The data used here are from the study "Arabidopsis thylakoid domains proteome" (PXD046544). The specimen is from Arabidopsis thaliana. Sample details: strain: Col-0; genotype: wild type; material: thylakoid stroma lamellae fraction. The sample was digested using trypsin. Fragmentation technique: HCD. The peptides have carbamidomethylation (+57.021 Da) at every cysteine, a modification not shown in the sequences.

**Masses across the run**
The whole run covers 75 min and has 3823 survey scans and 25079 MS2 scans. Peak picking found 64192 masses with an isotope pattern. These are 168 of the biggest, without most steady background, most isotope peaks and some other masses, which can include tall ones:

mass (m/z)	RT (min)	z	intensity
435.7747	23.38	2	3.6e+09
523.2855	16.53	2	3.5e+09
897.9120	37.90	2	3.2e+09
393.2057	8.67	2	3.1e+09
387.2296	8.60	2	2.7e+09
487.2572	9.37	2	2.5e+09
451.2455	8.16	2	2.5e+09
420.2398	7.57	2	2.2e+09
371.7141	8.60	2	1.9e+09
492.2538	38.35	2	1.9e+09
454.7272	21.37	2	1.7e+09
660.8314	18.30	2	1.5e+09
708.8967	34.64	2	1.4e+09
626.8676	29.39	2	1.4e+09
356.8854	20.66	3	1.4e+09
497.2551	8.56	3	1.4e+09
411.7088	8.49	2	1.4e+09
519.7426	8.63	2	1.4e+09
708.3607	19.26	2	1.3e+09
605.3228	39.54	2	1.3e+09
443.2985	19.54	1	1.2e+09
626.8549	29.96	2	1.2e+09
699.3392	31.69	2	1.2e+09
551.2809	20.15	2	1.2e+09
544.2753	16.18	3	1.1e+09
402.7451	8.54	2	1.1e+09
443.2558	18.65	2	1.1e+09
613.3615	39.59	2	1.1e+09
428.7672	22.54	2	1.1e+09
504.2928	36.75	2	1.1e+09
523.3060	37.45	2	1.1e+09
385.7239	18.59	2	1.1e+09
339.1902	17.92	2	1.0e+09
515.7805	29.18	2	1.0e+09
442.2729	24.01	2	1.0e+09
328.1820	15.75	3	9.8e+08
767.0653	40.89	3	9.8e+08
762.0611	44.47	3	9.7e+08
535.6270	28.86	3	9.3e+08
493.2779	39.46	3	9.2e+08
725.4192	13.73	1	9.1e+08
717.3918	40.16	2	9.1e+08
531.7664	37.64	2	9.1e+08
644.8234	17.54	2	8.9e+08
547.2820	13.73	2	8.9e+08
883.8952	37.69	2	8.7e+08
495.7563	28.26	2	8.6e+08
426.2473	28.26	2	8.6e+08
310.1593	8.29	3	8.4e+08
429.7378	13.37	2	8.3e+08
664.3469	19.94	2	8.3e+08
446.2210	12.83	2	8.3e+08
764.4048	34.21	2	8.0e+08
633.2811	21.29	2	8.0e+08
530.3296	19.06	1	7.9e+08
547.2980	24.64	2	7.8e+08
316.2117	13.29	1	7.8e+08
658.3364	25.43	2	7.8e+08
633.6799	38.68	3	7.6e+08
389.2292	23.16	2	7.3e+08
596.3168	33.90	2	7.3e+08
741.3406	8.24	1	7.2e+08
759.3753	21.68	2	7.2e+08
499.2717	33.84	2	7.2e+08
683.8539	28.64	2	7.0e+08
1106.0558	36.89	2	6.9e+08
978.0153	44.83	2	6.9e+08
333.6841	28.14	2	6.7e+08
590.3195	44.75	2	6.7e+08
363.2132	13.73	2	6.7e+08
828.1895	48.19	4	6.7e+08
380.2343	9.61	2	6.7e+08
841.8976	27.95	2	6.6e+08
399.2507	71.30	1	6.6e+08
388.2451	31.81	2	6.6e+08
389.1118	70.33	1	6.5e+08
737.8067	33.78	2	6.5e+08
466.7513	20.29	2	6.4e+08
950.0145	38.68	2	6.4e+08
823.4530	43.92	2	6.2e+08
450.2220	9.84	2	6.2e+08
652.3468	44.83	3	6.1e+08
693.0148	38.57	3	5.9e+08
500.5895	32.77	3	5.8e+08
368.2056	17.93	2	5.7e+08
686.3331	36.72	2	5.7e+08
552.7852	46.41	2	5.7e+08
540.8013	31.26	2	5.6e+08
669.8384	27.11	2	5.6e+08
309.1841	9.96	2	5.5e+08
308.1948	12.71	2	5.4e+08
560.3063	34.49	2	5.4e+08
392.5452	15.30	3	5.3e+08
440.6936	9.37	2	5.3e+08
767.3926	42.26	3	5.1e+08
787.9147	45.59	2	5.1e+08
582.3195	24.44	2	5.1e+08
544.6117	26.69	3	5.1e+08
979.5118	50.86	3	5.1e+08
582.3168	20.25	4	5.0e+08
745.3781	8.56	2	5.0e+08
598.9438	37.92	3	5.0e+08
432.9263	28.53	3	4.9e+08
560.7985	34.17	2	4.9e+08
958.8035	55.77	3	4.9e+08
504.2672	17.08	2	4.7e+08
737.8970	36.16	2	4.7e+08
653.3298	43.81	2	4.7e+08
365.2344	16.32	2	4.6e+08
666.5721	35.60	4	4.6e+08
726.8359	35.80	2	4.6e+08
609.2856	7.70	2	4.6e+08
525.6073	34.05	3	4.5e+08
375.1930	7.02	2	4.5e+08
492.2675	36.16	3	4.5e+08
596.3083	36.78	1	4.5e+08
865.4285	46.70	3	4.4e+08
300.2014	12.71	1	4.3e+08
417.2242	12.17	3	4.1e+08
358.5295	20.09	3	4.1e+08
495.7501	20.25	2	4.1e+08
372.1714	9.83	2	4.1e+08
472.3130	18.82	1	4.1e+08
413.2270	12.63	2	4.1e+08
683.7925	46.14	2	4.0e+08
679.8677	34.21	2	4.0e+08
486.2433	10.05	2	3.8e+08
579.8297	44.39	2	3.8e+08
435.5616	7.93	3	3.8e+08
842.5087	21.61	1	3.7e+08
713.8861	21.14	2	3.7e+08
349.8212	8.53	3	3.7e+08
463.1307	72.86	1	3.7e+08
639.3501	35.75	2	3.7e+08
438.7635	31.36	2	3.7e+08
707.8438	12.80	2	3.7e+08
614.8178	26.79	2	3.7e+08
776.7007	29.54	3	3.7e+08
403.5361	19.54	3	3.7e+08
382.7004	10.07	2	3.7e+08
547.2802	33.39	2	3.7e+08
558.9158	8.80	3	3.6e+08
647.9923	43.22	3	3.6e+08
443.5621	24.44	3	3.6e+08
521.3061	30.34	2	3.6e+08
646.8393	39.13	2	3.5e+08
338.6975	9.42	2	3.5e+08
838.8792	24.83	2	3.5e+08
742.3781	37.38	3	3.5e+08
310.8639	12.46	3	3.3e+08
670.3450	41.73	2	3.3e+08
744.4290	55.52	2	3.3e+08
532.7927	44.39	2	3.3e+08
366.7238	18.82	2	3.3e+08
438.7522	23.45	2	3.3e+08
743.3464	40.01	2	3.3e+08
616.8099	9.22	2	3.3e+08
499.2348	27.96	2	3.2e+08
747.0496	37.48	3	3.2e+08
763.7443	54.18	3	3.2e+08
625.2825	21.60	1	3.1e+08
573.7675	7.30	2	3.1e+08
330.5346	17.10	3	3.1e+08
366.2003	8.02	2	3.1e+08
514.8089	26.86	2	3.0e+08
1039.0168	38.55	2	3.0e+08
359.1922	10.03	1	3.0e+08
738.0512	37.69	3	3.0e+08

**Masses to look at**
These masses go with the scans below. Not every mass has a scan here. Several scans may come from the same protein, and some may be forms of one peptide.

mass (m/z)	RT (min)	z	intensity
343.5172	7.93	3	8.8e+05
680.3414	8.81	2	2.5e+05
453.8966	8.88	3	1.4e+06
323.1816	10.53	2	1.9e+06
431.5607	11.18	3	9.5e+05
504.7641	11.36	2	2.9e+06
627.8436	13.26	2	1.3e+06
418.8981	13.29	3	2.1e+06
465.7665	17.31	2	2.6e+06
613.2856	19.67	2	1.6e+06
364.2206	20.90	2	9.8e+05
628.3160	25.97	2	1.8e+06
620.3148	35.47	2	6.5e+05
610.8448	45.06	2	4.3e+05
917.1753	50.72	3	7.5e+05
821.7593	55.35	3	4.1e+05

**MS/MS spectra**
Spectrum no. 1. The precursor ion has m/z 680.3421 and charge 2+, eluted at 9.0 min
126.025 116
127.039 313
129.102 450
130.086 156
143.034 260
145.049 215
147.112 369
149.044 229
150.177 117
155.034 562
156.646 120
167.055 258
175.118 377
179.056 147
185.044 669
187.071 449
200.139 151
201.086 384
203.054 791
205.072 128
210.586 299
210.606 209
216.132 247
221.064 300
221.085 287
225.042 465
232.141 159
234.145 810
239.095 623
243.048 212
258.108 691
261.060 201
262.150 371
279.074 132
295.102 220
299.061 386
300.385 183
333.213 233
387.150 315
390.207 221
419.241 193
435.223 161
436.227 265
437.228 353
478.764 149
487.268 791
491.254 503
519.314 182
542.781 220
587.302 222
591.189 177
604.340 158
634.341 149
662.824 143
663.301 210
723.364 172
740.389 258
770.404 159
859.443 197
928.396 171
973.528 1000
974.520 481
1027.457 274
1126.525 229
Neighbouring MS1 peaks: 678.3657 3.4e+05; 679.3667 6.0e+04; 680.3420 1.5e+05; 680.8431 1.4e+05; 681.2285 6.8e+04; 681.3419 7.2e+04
Interpretation: GEAEPNKDSVVSK
Estimated confidence: 0.99
Protein: Pyruvate dehydrogenase E1 component subunit alpha (AT9943_LOCUS7, A0A7G2DRX4)
Interpreted peaks: y1-H2O (129.10), y1-NH3 (130.09), y1 (147.11), b2 (187.07), y2-H2O (216.13), y2 (234.15), b3 (258.11), y3 (333.21), b4 (387.15), y9^2+ (487.27), y5 (519.31), y10-H2O^2+ (542.78), y11^2+ (587.30), y6 (634.34), y8-NH3 (859.44), b9 (928.40), y9 (973.53), b10 (1027.46), b11 (1126.53)

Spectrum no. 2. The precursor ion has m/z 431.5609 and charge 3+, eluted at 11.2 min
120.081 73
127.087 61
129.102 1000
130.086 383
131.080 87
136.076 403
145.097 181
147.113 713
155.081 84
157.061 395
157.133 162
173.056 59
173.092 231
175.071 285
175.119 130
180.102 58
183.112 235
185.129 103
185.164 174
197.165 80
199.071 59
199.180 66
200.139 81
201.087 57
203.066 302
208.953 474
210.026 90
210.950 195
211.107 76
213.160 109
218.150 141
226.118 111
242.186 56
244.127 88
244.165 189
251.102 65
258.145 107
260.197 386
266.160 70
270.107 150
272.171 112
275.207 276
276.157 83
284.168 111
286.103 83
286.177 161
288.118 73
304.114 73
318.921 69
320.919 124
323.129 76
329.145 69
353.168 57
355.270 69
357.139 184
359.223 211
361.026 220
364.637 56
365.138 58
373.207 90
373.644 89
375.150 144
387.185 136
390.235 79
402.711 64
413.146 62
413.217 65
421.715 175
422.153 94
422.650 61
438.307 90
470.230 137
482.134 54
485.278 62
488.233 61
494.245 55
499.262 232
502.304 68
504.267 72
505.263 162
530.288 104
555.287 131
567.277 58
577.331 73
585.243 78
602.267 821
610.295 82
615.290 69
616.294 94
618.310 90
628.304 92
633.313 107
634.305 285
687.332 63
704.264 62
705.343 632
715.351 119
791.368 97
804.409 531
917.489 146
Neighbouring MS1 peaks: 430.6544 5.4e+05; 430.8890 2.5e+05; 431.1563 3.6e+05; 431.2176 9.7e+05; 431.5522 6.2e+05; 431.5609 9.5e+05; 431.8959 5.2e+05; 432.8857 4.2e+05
Interpretation: KILM[Oxidation]YESQHK
Estimated confidence: 0.99
Protein: Pyruvate dehydrogenase E1 component subunit alpha (AT9943_LOCUS7, A0A7G2DRX4)
Interpreted peaks: y1-H2O (129.10), y1-NH3 (130.09), immonium Y (136.08), y1 (147.11), b2 (242.19), y2-H2O (266.16), y2 (284.17), b3 (355.27), y6-H2O^2+ (387.19), b4-CH4SO (438.31), b4-NH3 (485.28), y4 (499.26), b4 (502.30), y5-H2O (610.30), y5 (628.30), y6 (791.37)

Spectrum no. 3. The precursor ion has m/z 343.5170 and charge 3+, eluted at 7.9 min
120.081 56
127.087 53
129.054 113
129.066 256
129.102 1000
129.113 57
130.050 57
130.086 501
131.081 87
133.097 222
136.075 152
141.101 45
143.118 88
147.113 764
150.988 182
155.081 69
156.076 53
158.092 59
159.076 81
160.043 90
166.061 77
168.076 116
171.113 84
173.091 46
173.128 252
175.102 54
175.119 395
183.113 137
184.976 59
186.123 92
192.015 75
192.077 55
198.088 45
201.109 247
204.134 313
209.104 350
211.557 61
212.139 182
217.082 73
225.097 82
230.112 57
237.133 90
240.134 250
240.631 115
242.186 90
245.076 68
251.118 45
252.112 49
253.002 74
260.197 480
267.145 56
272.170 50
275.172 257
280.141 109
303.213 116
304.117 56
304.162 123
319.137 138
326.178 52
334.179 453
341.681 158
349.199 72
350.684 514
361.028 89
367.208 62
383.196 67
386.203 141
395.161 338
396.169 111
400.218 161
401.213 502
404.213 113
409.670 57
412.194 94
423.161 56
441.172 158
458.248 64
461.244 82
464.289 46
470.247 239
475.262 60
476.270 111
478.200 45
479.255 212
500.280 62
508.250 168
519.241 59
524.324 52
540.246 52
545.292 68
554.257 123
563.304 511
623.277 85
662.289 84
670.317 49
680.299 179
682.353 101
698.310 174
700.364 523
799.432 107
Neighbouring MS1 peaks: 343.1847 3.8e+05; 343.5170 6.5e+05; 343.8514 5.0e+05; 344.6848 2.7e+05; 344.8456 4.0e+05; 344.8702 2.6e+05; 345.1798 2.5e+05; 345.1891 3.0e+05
Interpretation: AGTVHSSELK
Estimated confidence: 0.99
Protein: G-patch domain-containing protein (Q9FNN4)
Interpreted peaks: b2 (129.07), y1-H2O (129.10), y1-NH3 (130.09), y1 (147.11), b3 (230.11), y2-H2O (242.19), y2 (260.20), y6-H2O^2+ (341.68), y6^2+ (350.68), y7^2+ (400.22), HSSE internal (441.17), y9-H2O^2+ (470.25), y4 (476.27), y9^2+ (479.26), y5-H2O (545.29), y5 (563.30), y6-H2O (682.35), y6 (700.36), y7 (799.43)

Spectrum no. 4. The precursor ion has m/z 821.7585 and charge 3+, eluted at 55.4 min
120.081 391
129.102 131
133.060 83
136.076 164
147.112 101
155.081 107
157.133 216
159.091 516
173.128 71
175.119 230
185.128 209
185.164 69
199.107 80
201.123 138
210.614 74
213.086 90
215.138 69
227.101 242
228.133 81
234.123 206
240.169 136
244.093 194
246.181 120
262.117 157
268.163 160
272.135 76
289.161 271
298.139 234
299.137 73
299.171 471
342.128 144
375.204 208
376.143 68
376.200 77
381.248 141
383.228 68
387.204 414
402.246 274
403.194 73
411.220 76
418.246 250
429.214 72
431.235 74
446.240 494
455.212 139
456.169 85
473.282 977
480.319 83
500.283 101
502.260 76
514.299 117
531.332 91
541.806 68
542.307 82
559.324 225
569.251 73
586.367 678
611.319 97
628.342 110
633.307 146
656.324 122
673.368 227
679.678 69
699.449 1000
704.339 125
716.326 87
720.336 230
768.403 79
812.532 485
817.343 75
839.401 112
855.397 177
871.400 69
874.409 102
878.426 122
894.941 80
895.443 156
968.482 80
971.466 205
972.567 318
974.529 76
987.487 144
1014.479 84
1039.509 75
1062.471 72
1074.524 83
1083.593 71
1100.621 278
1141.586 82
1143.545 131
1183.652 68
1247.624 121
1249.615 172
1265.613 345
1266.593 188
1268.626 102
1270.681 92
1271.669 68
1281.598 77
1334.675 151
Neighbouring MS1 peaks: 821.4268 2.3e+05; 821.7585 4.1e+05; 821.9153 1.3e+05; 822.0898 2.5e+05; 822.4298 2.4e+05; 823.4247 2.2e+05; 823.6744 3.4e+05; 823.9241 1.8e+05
Interpretation: ALNFINPDELSM[Oxidation]QCILIALNR at M+2
Estimated confidence: 0.99
Protein: 15-cis-phytoene desaturase, chloroplastic/chromoplastic (PDS, Q07356)
Interpreted peaks: immonium F (120.08), a2 (157.13), LS-CO internal (173.13), y1 (175.12), b2 (185.13), LS internal (201.12), PD internal (213.09), LN internal (228.13), NF-CO internal (234.12), NF internal (262.12), y2-NH3 (272.14), y2 (289.16), b3 (299.17), PDE internal (342.13), LNF internal (375.20), CIL internal (387.20), y3 (402.25), a4 (418.25), b4-NH3 (429.21), b4 (446.24), PDEL internal (455.21), NPDE internal (456.17), y4 (473.28), a5 (531.33), b5 (559.32), y5 (586.37), b6 (673.37), y6 (699.45), y7 (812.53), y15^2+ (894.94), y15^2+ isotope (895.44), y8 (972.57), b9 (1014.48), y9-NH3 (1083.59), y9 (1100.62), y10-CH4SO (1183.65)

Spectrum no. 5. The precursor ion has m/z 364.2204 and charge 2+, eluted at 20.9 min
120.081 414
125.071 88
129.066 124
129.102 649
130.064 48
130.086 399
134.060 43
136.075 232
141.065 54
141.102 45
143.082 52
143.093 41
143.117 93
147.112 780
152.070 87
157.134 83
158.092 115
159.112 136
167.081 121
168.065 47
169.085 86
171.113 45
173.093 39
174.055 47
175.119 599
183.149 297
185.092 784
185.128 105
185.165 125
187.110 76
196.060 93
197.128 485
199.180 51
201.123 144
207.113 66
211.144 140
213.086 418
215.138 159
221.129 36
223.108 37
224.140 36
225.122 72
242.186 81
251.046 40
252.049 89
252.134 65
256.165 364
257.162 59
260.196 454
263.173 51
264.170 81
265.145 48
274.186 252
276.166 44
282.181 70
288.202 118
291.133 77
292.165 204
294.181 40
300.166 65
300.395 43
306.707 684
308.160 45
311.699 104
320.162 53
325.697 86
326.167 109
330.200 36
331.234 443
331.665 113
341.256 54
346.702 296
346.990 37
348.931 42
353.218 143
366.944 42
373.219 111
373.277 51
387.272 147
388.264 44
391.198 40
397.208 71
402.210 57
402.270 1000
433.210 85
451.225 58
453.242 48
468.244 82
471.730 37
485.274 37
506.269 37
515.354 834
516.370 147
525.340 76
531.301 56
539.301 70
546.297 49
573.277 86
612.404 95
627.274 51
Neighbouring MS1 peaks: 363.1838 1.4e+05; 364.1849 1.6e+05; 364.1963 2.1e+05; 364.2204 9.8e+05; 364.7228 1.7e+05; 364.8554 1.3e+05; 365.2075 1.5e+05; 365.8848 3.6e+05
Interpretation: DPIAALK
Estimated confidence: 0.99
Protein: Pyruvate dehydrogenase E1 component subunit alpha (AT9943_LOCUS7, A0A7G2DRX4)
Interpreted peaks: y1-H2O (129.10), y1-NH3 (130.09), AA internal (143.08), y1 (147.11), IA-CO internal (157.13), PI-CO internal (183.15), a2 (185.09), IA internal (185.13), PI internal (211.14), b2 (213.09), y2-H2O (242.19), IAA internal (256.17), y2 (260.20), PIA internal (282.18), y6^2+ (306.71), b3-H2O (308.16), b3 (326.17), y3 (331.23), PIAA internal (353.22), b4 (397.21), y4 (402.27), b5 (468.24), y5 (515.35), y6 (612.40)

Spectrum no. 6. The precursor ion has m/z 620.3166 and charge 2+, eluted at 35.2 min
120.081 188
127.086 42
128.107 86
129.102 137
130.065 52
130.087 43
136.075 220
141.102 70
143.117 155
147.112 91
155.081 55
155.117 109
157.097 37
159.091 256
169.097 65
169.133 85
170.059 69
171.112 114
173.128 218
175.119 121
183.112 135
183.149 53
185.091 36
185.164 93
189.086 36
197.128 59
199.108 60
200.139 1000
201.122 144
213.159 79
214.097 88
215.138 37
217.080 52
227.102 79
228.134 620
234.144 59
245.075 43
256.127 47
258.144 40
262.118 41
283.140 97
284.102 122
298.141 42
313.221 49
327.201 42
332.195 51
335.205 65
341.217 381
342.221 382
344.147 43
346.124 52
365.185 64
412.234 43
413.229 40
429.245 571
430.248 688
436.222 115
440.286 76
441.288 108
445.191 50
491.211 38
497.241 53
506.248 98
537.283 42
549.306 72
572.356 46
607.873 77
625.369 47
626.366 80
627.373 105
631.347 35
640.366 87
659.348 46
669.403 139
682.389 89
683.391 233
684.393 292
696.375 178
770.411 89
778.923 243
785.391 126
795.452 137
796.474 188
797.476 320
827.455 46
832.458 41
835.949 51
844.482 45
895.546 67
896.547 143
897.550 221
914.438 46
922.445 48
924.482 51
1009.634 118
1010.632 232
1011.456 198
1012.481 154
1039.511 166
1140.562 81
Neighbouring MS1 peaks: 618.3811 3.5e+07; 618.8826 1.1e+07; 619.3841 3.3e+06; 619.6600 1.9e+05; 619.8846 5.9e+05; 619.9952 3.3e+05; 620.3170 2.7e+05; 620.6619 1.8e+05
Interpretation: VTDEVFIAMSK
Estimated confidence: 0.90
Protein: 15-cis-phytoene desaturase, chloroplastic/chromoplastic (PDS, Q07356)
Interpreted peaks: immonium F (120.08), y1-H2O (129.10), y1-NH3 (130.09), y1 (147.11), a2 (173.13), b2-H2O (183.11), b2 (201.12), y2 (234.14), b3-H2O (298.14), y3 (365.19), y4 (436.22), b4 (445.19), y5 (549.31), y6 (696.38), y7 (795.45), y8 (924.48), y9 (1039.51), y10 (1140.56)

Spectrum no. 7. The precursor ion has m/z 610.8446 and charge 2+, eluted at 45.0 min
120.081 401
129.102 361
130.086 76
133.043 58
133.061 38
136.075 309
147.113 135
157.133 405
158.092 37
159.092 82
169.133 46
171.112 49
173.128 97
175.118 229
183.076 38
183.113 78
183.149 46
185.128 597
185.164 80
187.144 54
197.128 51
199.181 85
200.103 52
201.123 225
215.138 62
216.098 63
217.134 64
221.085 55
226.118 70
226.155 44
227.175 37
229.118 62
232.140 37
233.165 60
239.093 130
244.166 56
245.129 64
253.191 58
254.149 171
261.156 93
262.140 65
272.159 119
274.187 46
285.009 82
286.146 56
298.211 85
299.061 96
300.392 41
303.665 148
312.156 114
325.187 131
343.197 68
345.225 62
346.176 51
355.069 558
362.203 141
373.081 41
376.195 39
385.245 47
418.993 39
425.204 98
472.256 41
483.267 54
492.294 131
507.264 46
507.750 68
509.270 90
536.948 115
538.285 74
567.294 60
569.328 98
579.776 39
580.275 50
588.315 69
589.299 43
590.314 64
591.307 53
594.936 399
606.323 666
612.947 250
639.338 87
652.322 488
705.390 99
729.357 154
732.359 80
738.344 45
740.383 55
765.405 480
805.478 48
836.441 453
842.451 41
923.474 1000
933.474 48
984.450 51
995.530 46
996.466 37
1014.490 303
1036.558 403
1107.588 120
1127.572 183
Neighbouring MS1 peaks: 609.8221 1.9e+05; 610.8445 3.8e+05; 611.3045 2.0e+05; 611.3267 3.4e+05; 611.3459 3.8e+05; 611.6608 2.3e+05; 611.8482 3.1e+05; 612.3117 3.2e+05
Interpretation: LALSALCFAVR
Estimated confidence: 0.99
Protein: Protein RETICULATA-RELATED 4, chloroplastic (RER4, Q94CJ5)
Interpreted peaks: immonium F (120.08), immonium C(cam) (133.04), a2 (157.13), y1-NH3 (158.09), y1 (175.12), b2 (185.13), ALS-H2O internal (254.15), ALS internal (272.16), y2 (274.19), b3 (298.21), ALSA internal (343.20), y3 (345.23), b4 (385.25), y4 (492.29), y5 (652.32), y6 (765.41), y7 (836.44), y8 (923.47), y9 (1036.56), y10 (1107.59)

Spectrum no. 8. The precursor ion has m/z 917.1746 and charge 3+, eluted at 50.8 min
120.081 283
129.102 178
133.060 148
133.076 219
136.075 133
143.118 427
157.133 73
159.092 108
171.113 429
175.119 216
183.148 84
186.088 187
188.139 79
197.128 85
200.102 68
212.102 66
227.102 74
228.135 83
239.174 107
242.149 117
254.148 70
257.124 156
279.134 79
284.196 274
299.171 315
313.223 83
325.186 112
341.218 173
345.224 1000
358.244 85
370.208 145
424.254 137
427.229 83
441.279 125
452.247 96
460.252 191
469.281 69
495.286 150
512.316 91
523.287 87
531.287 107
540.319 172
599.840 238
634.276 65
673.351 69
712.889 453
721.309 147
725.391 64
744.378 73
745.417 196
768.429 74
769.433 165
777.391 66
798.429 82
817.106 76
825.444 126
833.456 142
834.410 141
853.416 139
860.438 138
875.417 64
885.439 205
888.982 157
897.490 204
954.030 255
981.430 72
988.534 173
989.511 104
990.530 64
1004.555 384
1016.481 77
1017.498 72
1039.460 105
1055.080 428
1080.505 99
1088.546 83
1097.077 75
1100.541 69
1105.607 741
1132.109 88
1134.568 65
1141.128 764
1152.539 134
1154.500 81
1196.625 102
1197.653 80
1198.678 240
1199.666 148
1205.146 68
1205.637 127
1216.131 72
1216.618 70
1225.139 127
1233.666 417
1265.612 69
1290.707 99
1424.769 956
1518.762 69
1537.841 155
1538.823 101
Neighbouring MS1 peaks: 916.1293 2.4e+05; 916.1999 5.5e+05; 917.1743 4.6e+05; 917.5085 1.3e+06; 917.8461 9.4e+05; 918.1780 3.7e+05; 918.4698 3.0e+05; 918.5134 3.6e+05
Interpretation: GLLGQATTTLQQLPEPIKDTLAN[Deamidated]GLR
Estimated confidence: 0.99
Protein: Probable plastid-lipid-associated protein 9, chloroplastic (PAP9, Q9M2P7)
Interpreted peaks: a2 (143.12), b2 (171.11), y1 (175.12), GQ internal (186.09), QA internal (200.10), PE internal (227.10), LQ internal (242.15), QQ internal (257.12), b3 (284.20), LGQ internal (299.17), a4 (313.22), b4 (341.22), y3 (345.22), LQQ internal (370.21), a5 (441.28), b5-NH3 (452.25), y4 (460.25), b5 (469.28), a6 (512.32), b6-NH3 (523.29), y5 (531.29), b6 (540.32), y11^2+ (599.84), y13^2+ (712.89), b8-NH3 (725.39), y7 (745.42), y14^2+ (769.43), b9-H2O (825.44), y15^2+ (833.46), y8 (860.44), y16-NH3^2+ (888.98), y16^2+ (897.49), y17^2+ (954.03), y9 (988.53), y18^2+ (1004.56), y19^2+ (1055.08), y20-NH3^2+ (1097.08), y20^2+ (1105.61), y21-H2O^2+ (1132.11), y21^2+ (1141.13), y22-NH3^2+ (1196.63), y11 (1198.68), y22^2+ (1205.15), y22^2+ isotope (1205.64), y23-NH3^2+ (1225.14), y23^2+ (1233.67), y13 (1424.77), y14 (1537.84)

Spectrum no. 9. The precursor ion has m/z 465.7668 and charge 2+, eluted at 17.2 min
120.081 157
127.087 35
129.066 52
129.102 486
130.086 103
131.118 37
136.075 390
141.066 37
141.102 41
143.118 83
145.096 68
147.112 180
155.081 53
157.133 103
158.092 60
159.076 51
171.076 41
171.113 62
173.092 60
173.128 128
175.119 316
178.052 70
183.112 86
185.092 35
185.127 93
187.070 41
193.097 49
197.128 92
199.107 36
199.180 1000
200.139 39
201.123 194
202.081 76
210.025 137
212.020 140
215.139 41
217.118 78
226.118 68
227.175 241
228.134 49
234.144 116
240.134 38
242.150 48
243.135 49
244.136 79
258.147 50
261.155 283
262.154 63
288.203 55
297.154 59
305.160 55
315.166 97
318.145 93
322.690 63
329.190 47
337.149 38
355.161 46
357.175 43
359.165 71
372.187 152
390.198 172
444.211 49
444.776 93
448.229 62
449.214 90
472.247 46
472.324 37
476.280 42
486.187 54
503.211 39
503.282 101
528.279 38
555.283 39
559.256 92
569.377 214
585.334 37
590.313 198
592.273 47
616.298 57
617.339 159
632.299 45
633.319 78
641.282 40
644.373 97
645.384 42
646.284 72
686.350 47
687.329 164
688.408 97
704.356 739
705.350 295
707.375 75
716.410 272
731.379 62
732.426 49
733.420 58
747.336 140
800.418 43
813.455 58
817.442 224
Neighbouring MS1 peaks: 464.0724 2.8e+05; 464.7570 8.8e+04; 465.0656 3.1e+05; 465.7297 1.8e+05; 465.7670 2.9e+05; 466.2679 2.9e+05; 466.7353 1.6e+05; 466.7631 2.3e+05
Interpretation: LLNSIENK
Estimated confidence: 0.99
Protein: Probable plastid-lipid-associated protein 9, chloroplastic (PAP9, Q9M2P7)
Interpreted peaks: y1-H2O (129.10), y1-NH3 (130.09), y1 (147.11), a2 (199.18), b2 (227.18), y2 (261.16), LNS-H2O internal (297.15), LNS internal (315.17), IEN internal (357.18), y3-H2O (372.19), y3 (390.20), NSIE internal (444.21), y4 (503.28), y5 (590.31), y6-H2O (686.35), y6-NH3 (687.33), y6 (704.36), y7-NH3 (800.42), y7 (817.44)

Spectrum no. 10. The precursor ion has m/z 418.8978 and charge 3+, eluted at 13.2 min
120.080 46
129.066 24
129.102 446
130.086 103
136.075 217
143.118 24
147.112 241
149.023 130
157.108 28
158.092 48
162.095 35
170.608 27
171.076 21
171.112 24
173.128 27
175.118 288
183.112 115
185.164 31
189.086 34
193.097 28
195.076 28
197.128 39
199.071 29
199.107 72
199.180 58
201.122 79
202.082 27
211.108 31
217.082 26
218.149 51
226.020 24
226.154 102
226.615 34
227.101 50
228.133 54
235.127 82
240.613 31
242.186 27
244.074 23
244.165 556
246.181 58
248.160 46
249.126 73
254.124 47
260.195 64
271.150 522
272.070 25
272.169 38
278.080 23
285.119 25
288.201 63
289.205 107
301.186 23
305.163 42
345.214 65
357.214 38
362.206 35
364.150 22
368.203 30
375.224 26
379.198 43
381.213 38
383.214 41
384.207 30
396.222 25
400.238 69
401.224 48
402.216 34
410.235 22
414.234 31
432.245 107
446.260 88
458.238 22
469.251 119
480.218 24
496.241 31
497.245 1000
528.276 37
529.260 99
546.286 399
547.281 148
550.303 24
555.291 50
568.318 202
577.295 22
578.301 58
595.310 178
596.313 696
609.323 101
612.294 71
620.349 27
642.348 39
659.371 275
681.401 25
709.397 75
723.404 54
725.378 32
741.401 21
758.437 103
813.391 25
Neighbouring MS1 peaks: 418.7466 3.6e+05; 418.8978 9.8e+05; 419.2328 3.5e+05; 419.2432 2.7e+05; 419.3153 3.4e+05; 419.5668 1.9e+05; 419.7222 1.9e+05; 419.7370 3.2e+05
Interpretation: RNPEVLNSTPK
Estimated confidence: 0.99
Protein: Pyruvate dehydrogenase E1 component subunit alpha (AT9943_LOCUS7, A0A7G2DRX4)
Interpreted peaks: y1-H2O (129.10), y1-NH3 (130.09), y1 (147.11), ST-H2O internal (171.08), TP-CO internal (171.11), ST internal (189.09), TP internal (199.11), NS internal (202.08), y2-H2O (226.15), PE internal (227.10), LN internal (228.13), b4-NH3^2+ (240.61), y2 (244.17), b4^2+ (249.13), b2-NH3 (254.12), b2 (271.15), y3 (345.21), b3 (368.20), y4-H2O (414.23), y4 (432.25), a4 (469.25), b4-NH3 (480.22), b4 (497.25), y5-H2O (528.28), y5-NH3 (529.26), y5 (546.29), a5 (568.32), b5-H2O (578.30), b5 (596.31), y6-NH3 (642.35), y6 (659.37), a6 (681.40), b6 (709.40), y7 (758.44)

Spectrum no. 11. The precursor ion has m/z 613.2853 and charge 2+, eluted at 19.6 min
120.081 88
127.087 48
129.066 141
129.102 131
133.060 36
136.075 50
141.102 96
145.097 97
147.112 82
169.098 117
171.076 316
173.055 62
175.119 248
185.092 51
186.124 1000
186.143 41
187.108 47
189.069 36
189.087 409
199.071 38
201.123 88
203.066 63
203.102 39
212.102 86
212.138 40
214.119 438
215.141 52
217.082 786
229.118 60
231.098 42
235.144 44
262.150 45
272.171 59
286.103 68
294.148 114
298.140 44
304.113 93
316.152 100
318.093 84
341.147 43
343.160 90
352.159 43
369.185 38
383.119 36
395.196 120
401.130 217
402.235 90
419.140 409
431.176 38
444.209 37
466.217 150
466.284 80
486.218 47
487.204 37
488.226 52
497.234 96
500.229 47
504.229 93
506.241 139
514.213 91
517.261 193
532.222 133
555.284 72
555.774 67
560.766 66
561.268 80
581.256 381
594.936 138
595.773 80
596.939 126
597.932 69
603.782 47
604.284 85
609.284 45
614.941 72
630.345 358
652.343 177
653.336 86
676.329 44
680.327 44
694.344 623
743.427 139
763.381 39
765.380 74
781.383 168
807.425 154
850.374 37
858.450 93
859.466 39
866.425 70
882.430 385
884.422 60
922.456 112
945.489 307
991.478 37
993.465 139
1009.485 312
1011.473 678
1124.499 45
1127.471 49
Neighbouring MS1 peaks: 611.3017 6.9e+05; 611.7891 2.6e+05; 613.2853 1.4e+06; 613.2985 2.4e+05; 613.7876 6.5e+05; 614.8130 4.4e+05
Interpretation: TDSDIIDATM[Oxidation]K
Estimated confidence: 0.99
Protein: 15-cis-phytoene desaturase, chloroplastic/chromoplastic (PDS, Q07356)
Interpreted peaks: y1-H2O (129.10), y1 (147.11), a2 (189.09), b2-H2O (199.07), b2 (217.08), b3-H2O (286.10), y2 (294.15), SDI-H2O internal (298.14), b3 (304.11), SDI internal (316.15), DSD internal (318.09), y3 (395.20), b4-H2O (401.13), y4-CH4SO (402.24), b4 (419.14), DSDI internal (431.18), a5 (504.23), b5-H2O (514.21), y5-CH4SO (517.26), b5 (532.22), y5 (581.26), parent-H2O^2+ (604.28), y6-CH4SO (630.35), y6-H2O (676.33), y6 (694.34), y7-CH4SO (743.43), y7 (807.43), y8-CH4SO (858.45), y8 (922.46), y9-CH4SO (945.49), y9-H2O (991.48), y9 (1009.49), y10 (1124.50)

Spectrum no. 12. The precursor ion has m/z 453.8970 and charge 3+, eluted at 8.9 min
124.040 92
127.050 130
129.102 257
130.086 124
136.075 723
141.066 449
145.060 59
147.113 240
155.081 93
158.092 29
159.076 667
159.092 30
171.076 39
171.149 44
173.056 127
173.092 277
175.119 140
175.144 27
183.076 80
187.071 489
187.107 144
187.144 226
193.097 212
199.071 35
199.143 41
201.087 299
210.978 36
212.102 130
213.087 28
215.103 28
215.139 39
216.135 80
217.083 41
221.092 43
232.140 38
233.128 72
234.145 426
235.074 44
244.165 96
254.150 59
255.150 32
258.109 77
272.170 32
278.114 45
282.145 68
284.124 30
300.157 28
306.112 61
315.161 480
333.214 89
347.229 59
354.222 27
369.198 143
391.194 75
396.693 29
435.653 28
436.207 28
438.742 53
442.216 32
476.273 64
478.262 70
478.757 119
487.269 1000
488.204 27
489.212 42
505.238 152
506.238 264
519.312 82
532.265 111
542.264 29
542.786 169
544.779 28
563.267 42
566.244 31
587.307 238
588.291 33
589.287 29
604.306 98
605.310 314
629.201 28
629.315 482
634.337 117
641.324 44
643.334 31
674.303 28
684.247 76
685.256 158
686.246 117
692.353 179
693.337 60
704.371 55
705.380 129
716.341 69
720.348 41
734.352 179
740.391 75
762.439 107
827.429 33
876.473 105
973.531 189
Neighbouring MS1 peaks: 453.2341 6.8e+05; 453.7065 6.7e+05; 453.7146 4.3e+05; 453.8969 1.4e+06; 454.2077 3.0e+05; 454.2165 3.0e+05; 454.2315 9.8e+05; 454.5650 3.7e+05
Same neutral mass as scan 1, at another charge and at about the same time. The peaks in common include scan 1's y1, y2, y3, y5, y6, y9, y9^2+ and y11^2+.
Interpretation: GEAEPNKDSVVSK
Estimated confidence: 0.99
Protein: Pyruvate dehydrogenase E1 component subunit alpha (AT9943_LOCUS7, A0A7G2DRX4)
Interpreted peaks: y1-H2O (129.10), y1-NH3 (130.09), y1 (147.11), a2 (159.08), b2 (187.07), y2-H2O (216.14), y2 (234.15), b3 (258.11), y3 (333.21), y8^2+ (438.74), y9-H2O^2+ (478.26), y9-NH3^2+ (478.76), y9^2+ (487.27), b10-H2O^2+ (505.24), y5 (519.31), y10-H2O^2+ (542.79), y11^2+ (587.31), y6 (634.34), PNKDSV internal (641.32), y7 (762.44), y8 (876.47), y9 (973.53)

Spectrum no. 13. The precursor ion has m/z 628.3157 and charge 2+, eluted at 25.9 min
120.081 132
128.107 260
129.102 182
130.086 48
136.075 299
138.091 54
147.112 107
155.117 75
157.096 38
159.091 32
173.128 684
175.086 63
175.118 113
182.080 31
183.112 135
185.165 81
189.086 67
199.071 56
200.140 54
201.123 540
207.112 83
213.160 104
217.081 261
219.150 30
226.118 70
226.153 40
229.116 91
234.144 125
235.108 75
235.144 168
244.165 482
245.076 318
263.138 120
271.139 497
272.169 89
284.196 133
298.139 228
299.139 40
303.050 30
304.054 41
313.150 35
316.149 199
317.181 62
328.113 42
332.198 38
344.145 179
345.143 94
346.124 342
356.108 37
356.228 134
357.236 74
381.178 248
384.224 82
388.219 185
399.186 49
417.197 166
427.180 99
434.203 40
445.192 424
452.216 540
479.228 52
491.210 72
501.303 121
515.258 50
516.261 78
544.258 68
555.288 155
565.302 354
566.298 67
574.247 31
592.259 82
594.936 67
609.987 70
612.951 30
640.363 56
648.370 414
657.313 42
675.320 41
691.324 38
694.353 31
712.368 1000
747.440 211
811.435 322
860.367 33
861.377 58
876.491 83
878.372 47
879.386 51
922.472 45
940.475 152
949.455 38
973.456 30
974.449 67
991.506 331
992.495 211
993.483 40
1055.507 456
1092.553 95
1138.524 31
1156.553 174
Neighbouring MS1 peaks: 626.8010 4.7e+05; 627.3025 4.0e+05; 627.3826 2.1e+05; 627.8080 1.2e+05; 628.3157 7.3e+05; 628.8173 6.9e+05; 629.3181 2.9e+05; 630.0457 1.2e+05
Compared with scan 6, the neutral mass is about 16.00 Da heavier. Recurring here: that scan's b2, b4, y1 and y2. Shifted by that mass: that scan's y3 to 381.18, y4 to 452.22, y5 to 565.30, y6 to 712.37, y7 to 811.44.
Interpretation: VTDEVFIAM[Oxidation]SK
Estimated confidence: 0.99
Protein: 15-cis-phytoene desaturase, chloroplastic/chromoplastic (PDS, Q07356)
Interpreted peaks: immonium F (120.08), y1-H2O (129.10), y1-NH3 (130.09), y1 (147.11), a2 (173.13), b2-H2O (183.11), TD-CO internal (189.09), TD-H2O internal (199.07), b2 (201.12), TD internal (217.08), EV internal (229.12), y2 (234.14), DE internal (245.08), b3-H2O (298.14), b3 (316.15), y3-CH4SO (317.18), TDE-H2O internal (328.11), FIA internal (332.20), DEV internal (344.15), TDE internal (346.12), y3 (381.18), y4-CH4SO (388.22), a4 (417.20), b4-H2O (427.18), y4-H2O (434.20), b4 (445.19), y4 (452.22), FIAM[Oxidation] internal (479.23), DEVF internal (491.21), y5-CH4SO (501.30), a5 (516.26), b5 (544.26), y5 (565.30), y6-CH4SO (648.37), b6 (691.32), y6-H2O (694.35), y6 (712.37), y7-CH4SO (747.44), y7 (811.44), y8-H2O (922.47), y8 (940.48), y9-CH4SO (991.51), y9 (1055.51), y10-CH4SO (1092.55), y10 (1156.55)

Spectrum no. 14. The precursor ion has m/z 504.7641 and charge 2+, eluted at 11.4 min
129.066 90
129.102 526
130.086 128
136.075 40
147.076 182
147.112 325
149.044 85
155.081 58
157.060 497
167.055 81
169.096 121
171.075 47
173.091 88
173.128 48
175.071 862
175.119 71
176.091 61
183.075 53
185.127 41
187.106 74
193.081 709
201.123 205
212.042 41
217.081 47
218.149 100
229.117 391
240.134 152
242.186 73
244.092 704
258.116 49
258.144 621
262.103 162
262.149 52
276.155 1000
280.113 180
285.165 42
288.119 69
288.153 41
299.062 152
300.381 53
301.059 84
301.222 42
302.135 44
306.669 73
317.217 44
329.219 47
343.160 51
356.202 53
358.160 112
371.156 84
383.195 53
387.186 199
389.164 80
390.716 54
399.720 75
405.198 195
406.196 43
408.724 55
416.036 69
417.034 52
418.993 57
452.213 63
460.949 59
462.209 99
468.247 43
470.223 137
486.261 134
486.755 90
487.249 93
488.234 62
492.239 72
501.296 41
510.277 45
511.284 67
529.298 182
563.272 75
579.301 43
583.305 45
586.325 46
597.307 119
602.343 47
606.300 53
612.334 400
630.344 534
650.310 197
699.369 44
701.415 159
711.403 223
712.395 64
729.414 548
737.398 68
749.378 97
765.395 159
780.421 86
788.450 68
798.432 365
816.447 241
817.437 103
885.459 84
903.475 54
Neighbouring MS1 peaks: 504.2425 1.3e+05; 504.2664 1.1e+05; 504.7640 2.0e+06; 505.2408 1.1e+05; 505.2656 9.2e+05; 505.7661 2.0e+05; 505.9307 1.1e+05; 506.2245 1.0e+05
Interpretation: KLSEATVSSS
Estimated confidence: 0.99
Protein: 15-cis-phytoene desaturase, chloroplastic/chromoplastic (PDS, Q07356)
Interpreted peaks: y2-H2O (175.07), y2 (193.08), b2 (242.19), y3-H2O (262.10), y3 (280.11), SEA internal (288.12), TVS internal (288.15), a3 (301.22), EAT internal (302.14), b6-H2O^2+ (306.67), b3 (329.22), b7-H2O^2+ (356.20), SEAT internal (389.16), b8-H2O^2+ (399.72), b8^2+ (408.72), b5-H2O (511.28), b5 (529.30), b6-H2O (612.33), b6 (630.34), a7 (701.42), b7-H2O (711.40), b7 (729.41), a8 (788.45), b8-H2O (798.43), b8 (816.45), b9-H2O (885.46), b9 (903.48)

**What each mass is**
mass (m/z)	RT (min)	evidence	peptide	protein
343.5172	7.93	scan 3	AGTVHSSELK	G-patch domain-containing protein (Q9FNN4)
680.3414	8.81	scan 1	GEAEPNKDSVVSK	Pyruvate dehydrogenase E1 component subunit alpha (A0A7G2DRX4)
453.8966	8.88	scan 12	GEAEPNKDSVVSK	Pyruvate dehydrogenase E1 component subunit alpha (A0A7G2DRX4)
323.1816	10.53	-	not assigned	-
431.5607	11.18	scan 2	KILM[Oxidation]YESQHK	Pyruvate dehydrogenase E1 component subunit alpha (A0A7G2DRX4)
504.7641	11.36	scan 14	KLSEATVSSS	PDS
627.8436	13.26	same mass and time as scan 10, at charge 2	RNPEVLNSTPK	Pyruvate dehydrogenase E1 component subunit alpha (A0A7G2DRX4)
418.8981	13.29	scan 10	RNPEVLNSTPK	Pyruvate dehydrogenase E1 component subunit alpha (A0A7G2DRX4)
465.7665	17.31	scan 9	LLNSIENK	PAP9
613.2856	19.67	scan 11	TDSDIIDATM[Oxidation]K	PDS
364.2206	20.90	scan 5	DPIAALK	Pyruvate dehydrogenase E1 component subunit alpha (A0A7G2DRX4)
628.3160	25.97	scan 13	VTDEVFIAM[Oxidation]SK	PDS
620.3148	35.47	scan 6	VTDEVFIAMSK	PDS
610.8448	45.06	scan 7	LALSALCFAVR	RER4
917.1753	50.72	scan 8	GLLGQATTTLQQLPEPIKDTLAN[Deamidated]GLR	PAP9
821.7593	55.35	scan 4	ALNFINPDELSM[Oxidation]QCILIALNR at M+2	PDS

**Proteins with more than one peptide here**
- Scans 1, 2, 5, 10 and 12: 4 peptides of Pyruvate dehydrogenase E1 component subunit alpha (AT9943_LOCUS7, A0A7G2DRX4). These scans cover residues 456-462, 628-640 and 735-755 of its 835 residues.
- Scans 4, 6, 11, 13 and 14: 4 peptides of 15-cis-phytoene desaturase, chloroplastic/chromoplastic (PDS, Q07356). These scans cover residues 257-288, 452-462 and 557-566 of its 566 residues.
- Scans 8 and 9: 2 peptides of Probable plastid-lipid-associated protein 9, chloroplastic (PAP9, Q9M2P7). These scans cover residues 181-188 and 228-253 of its 308 residues.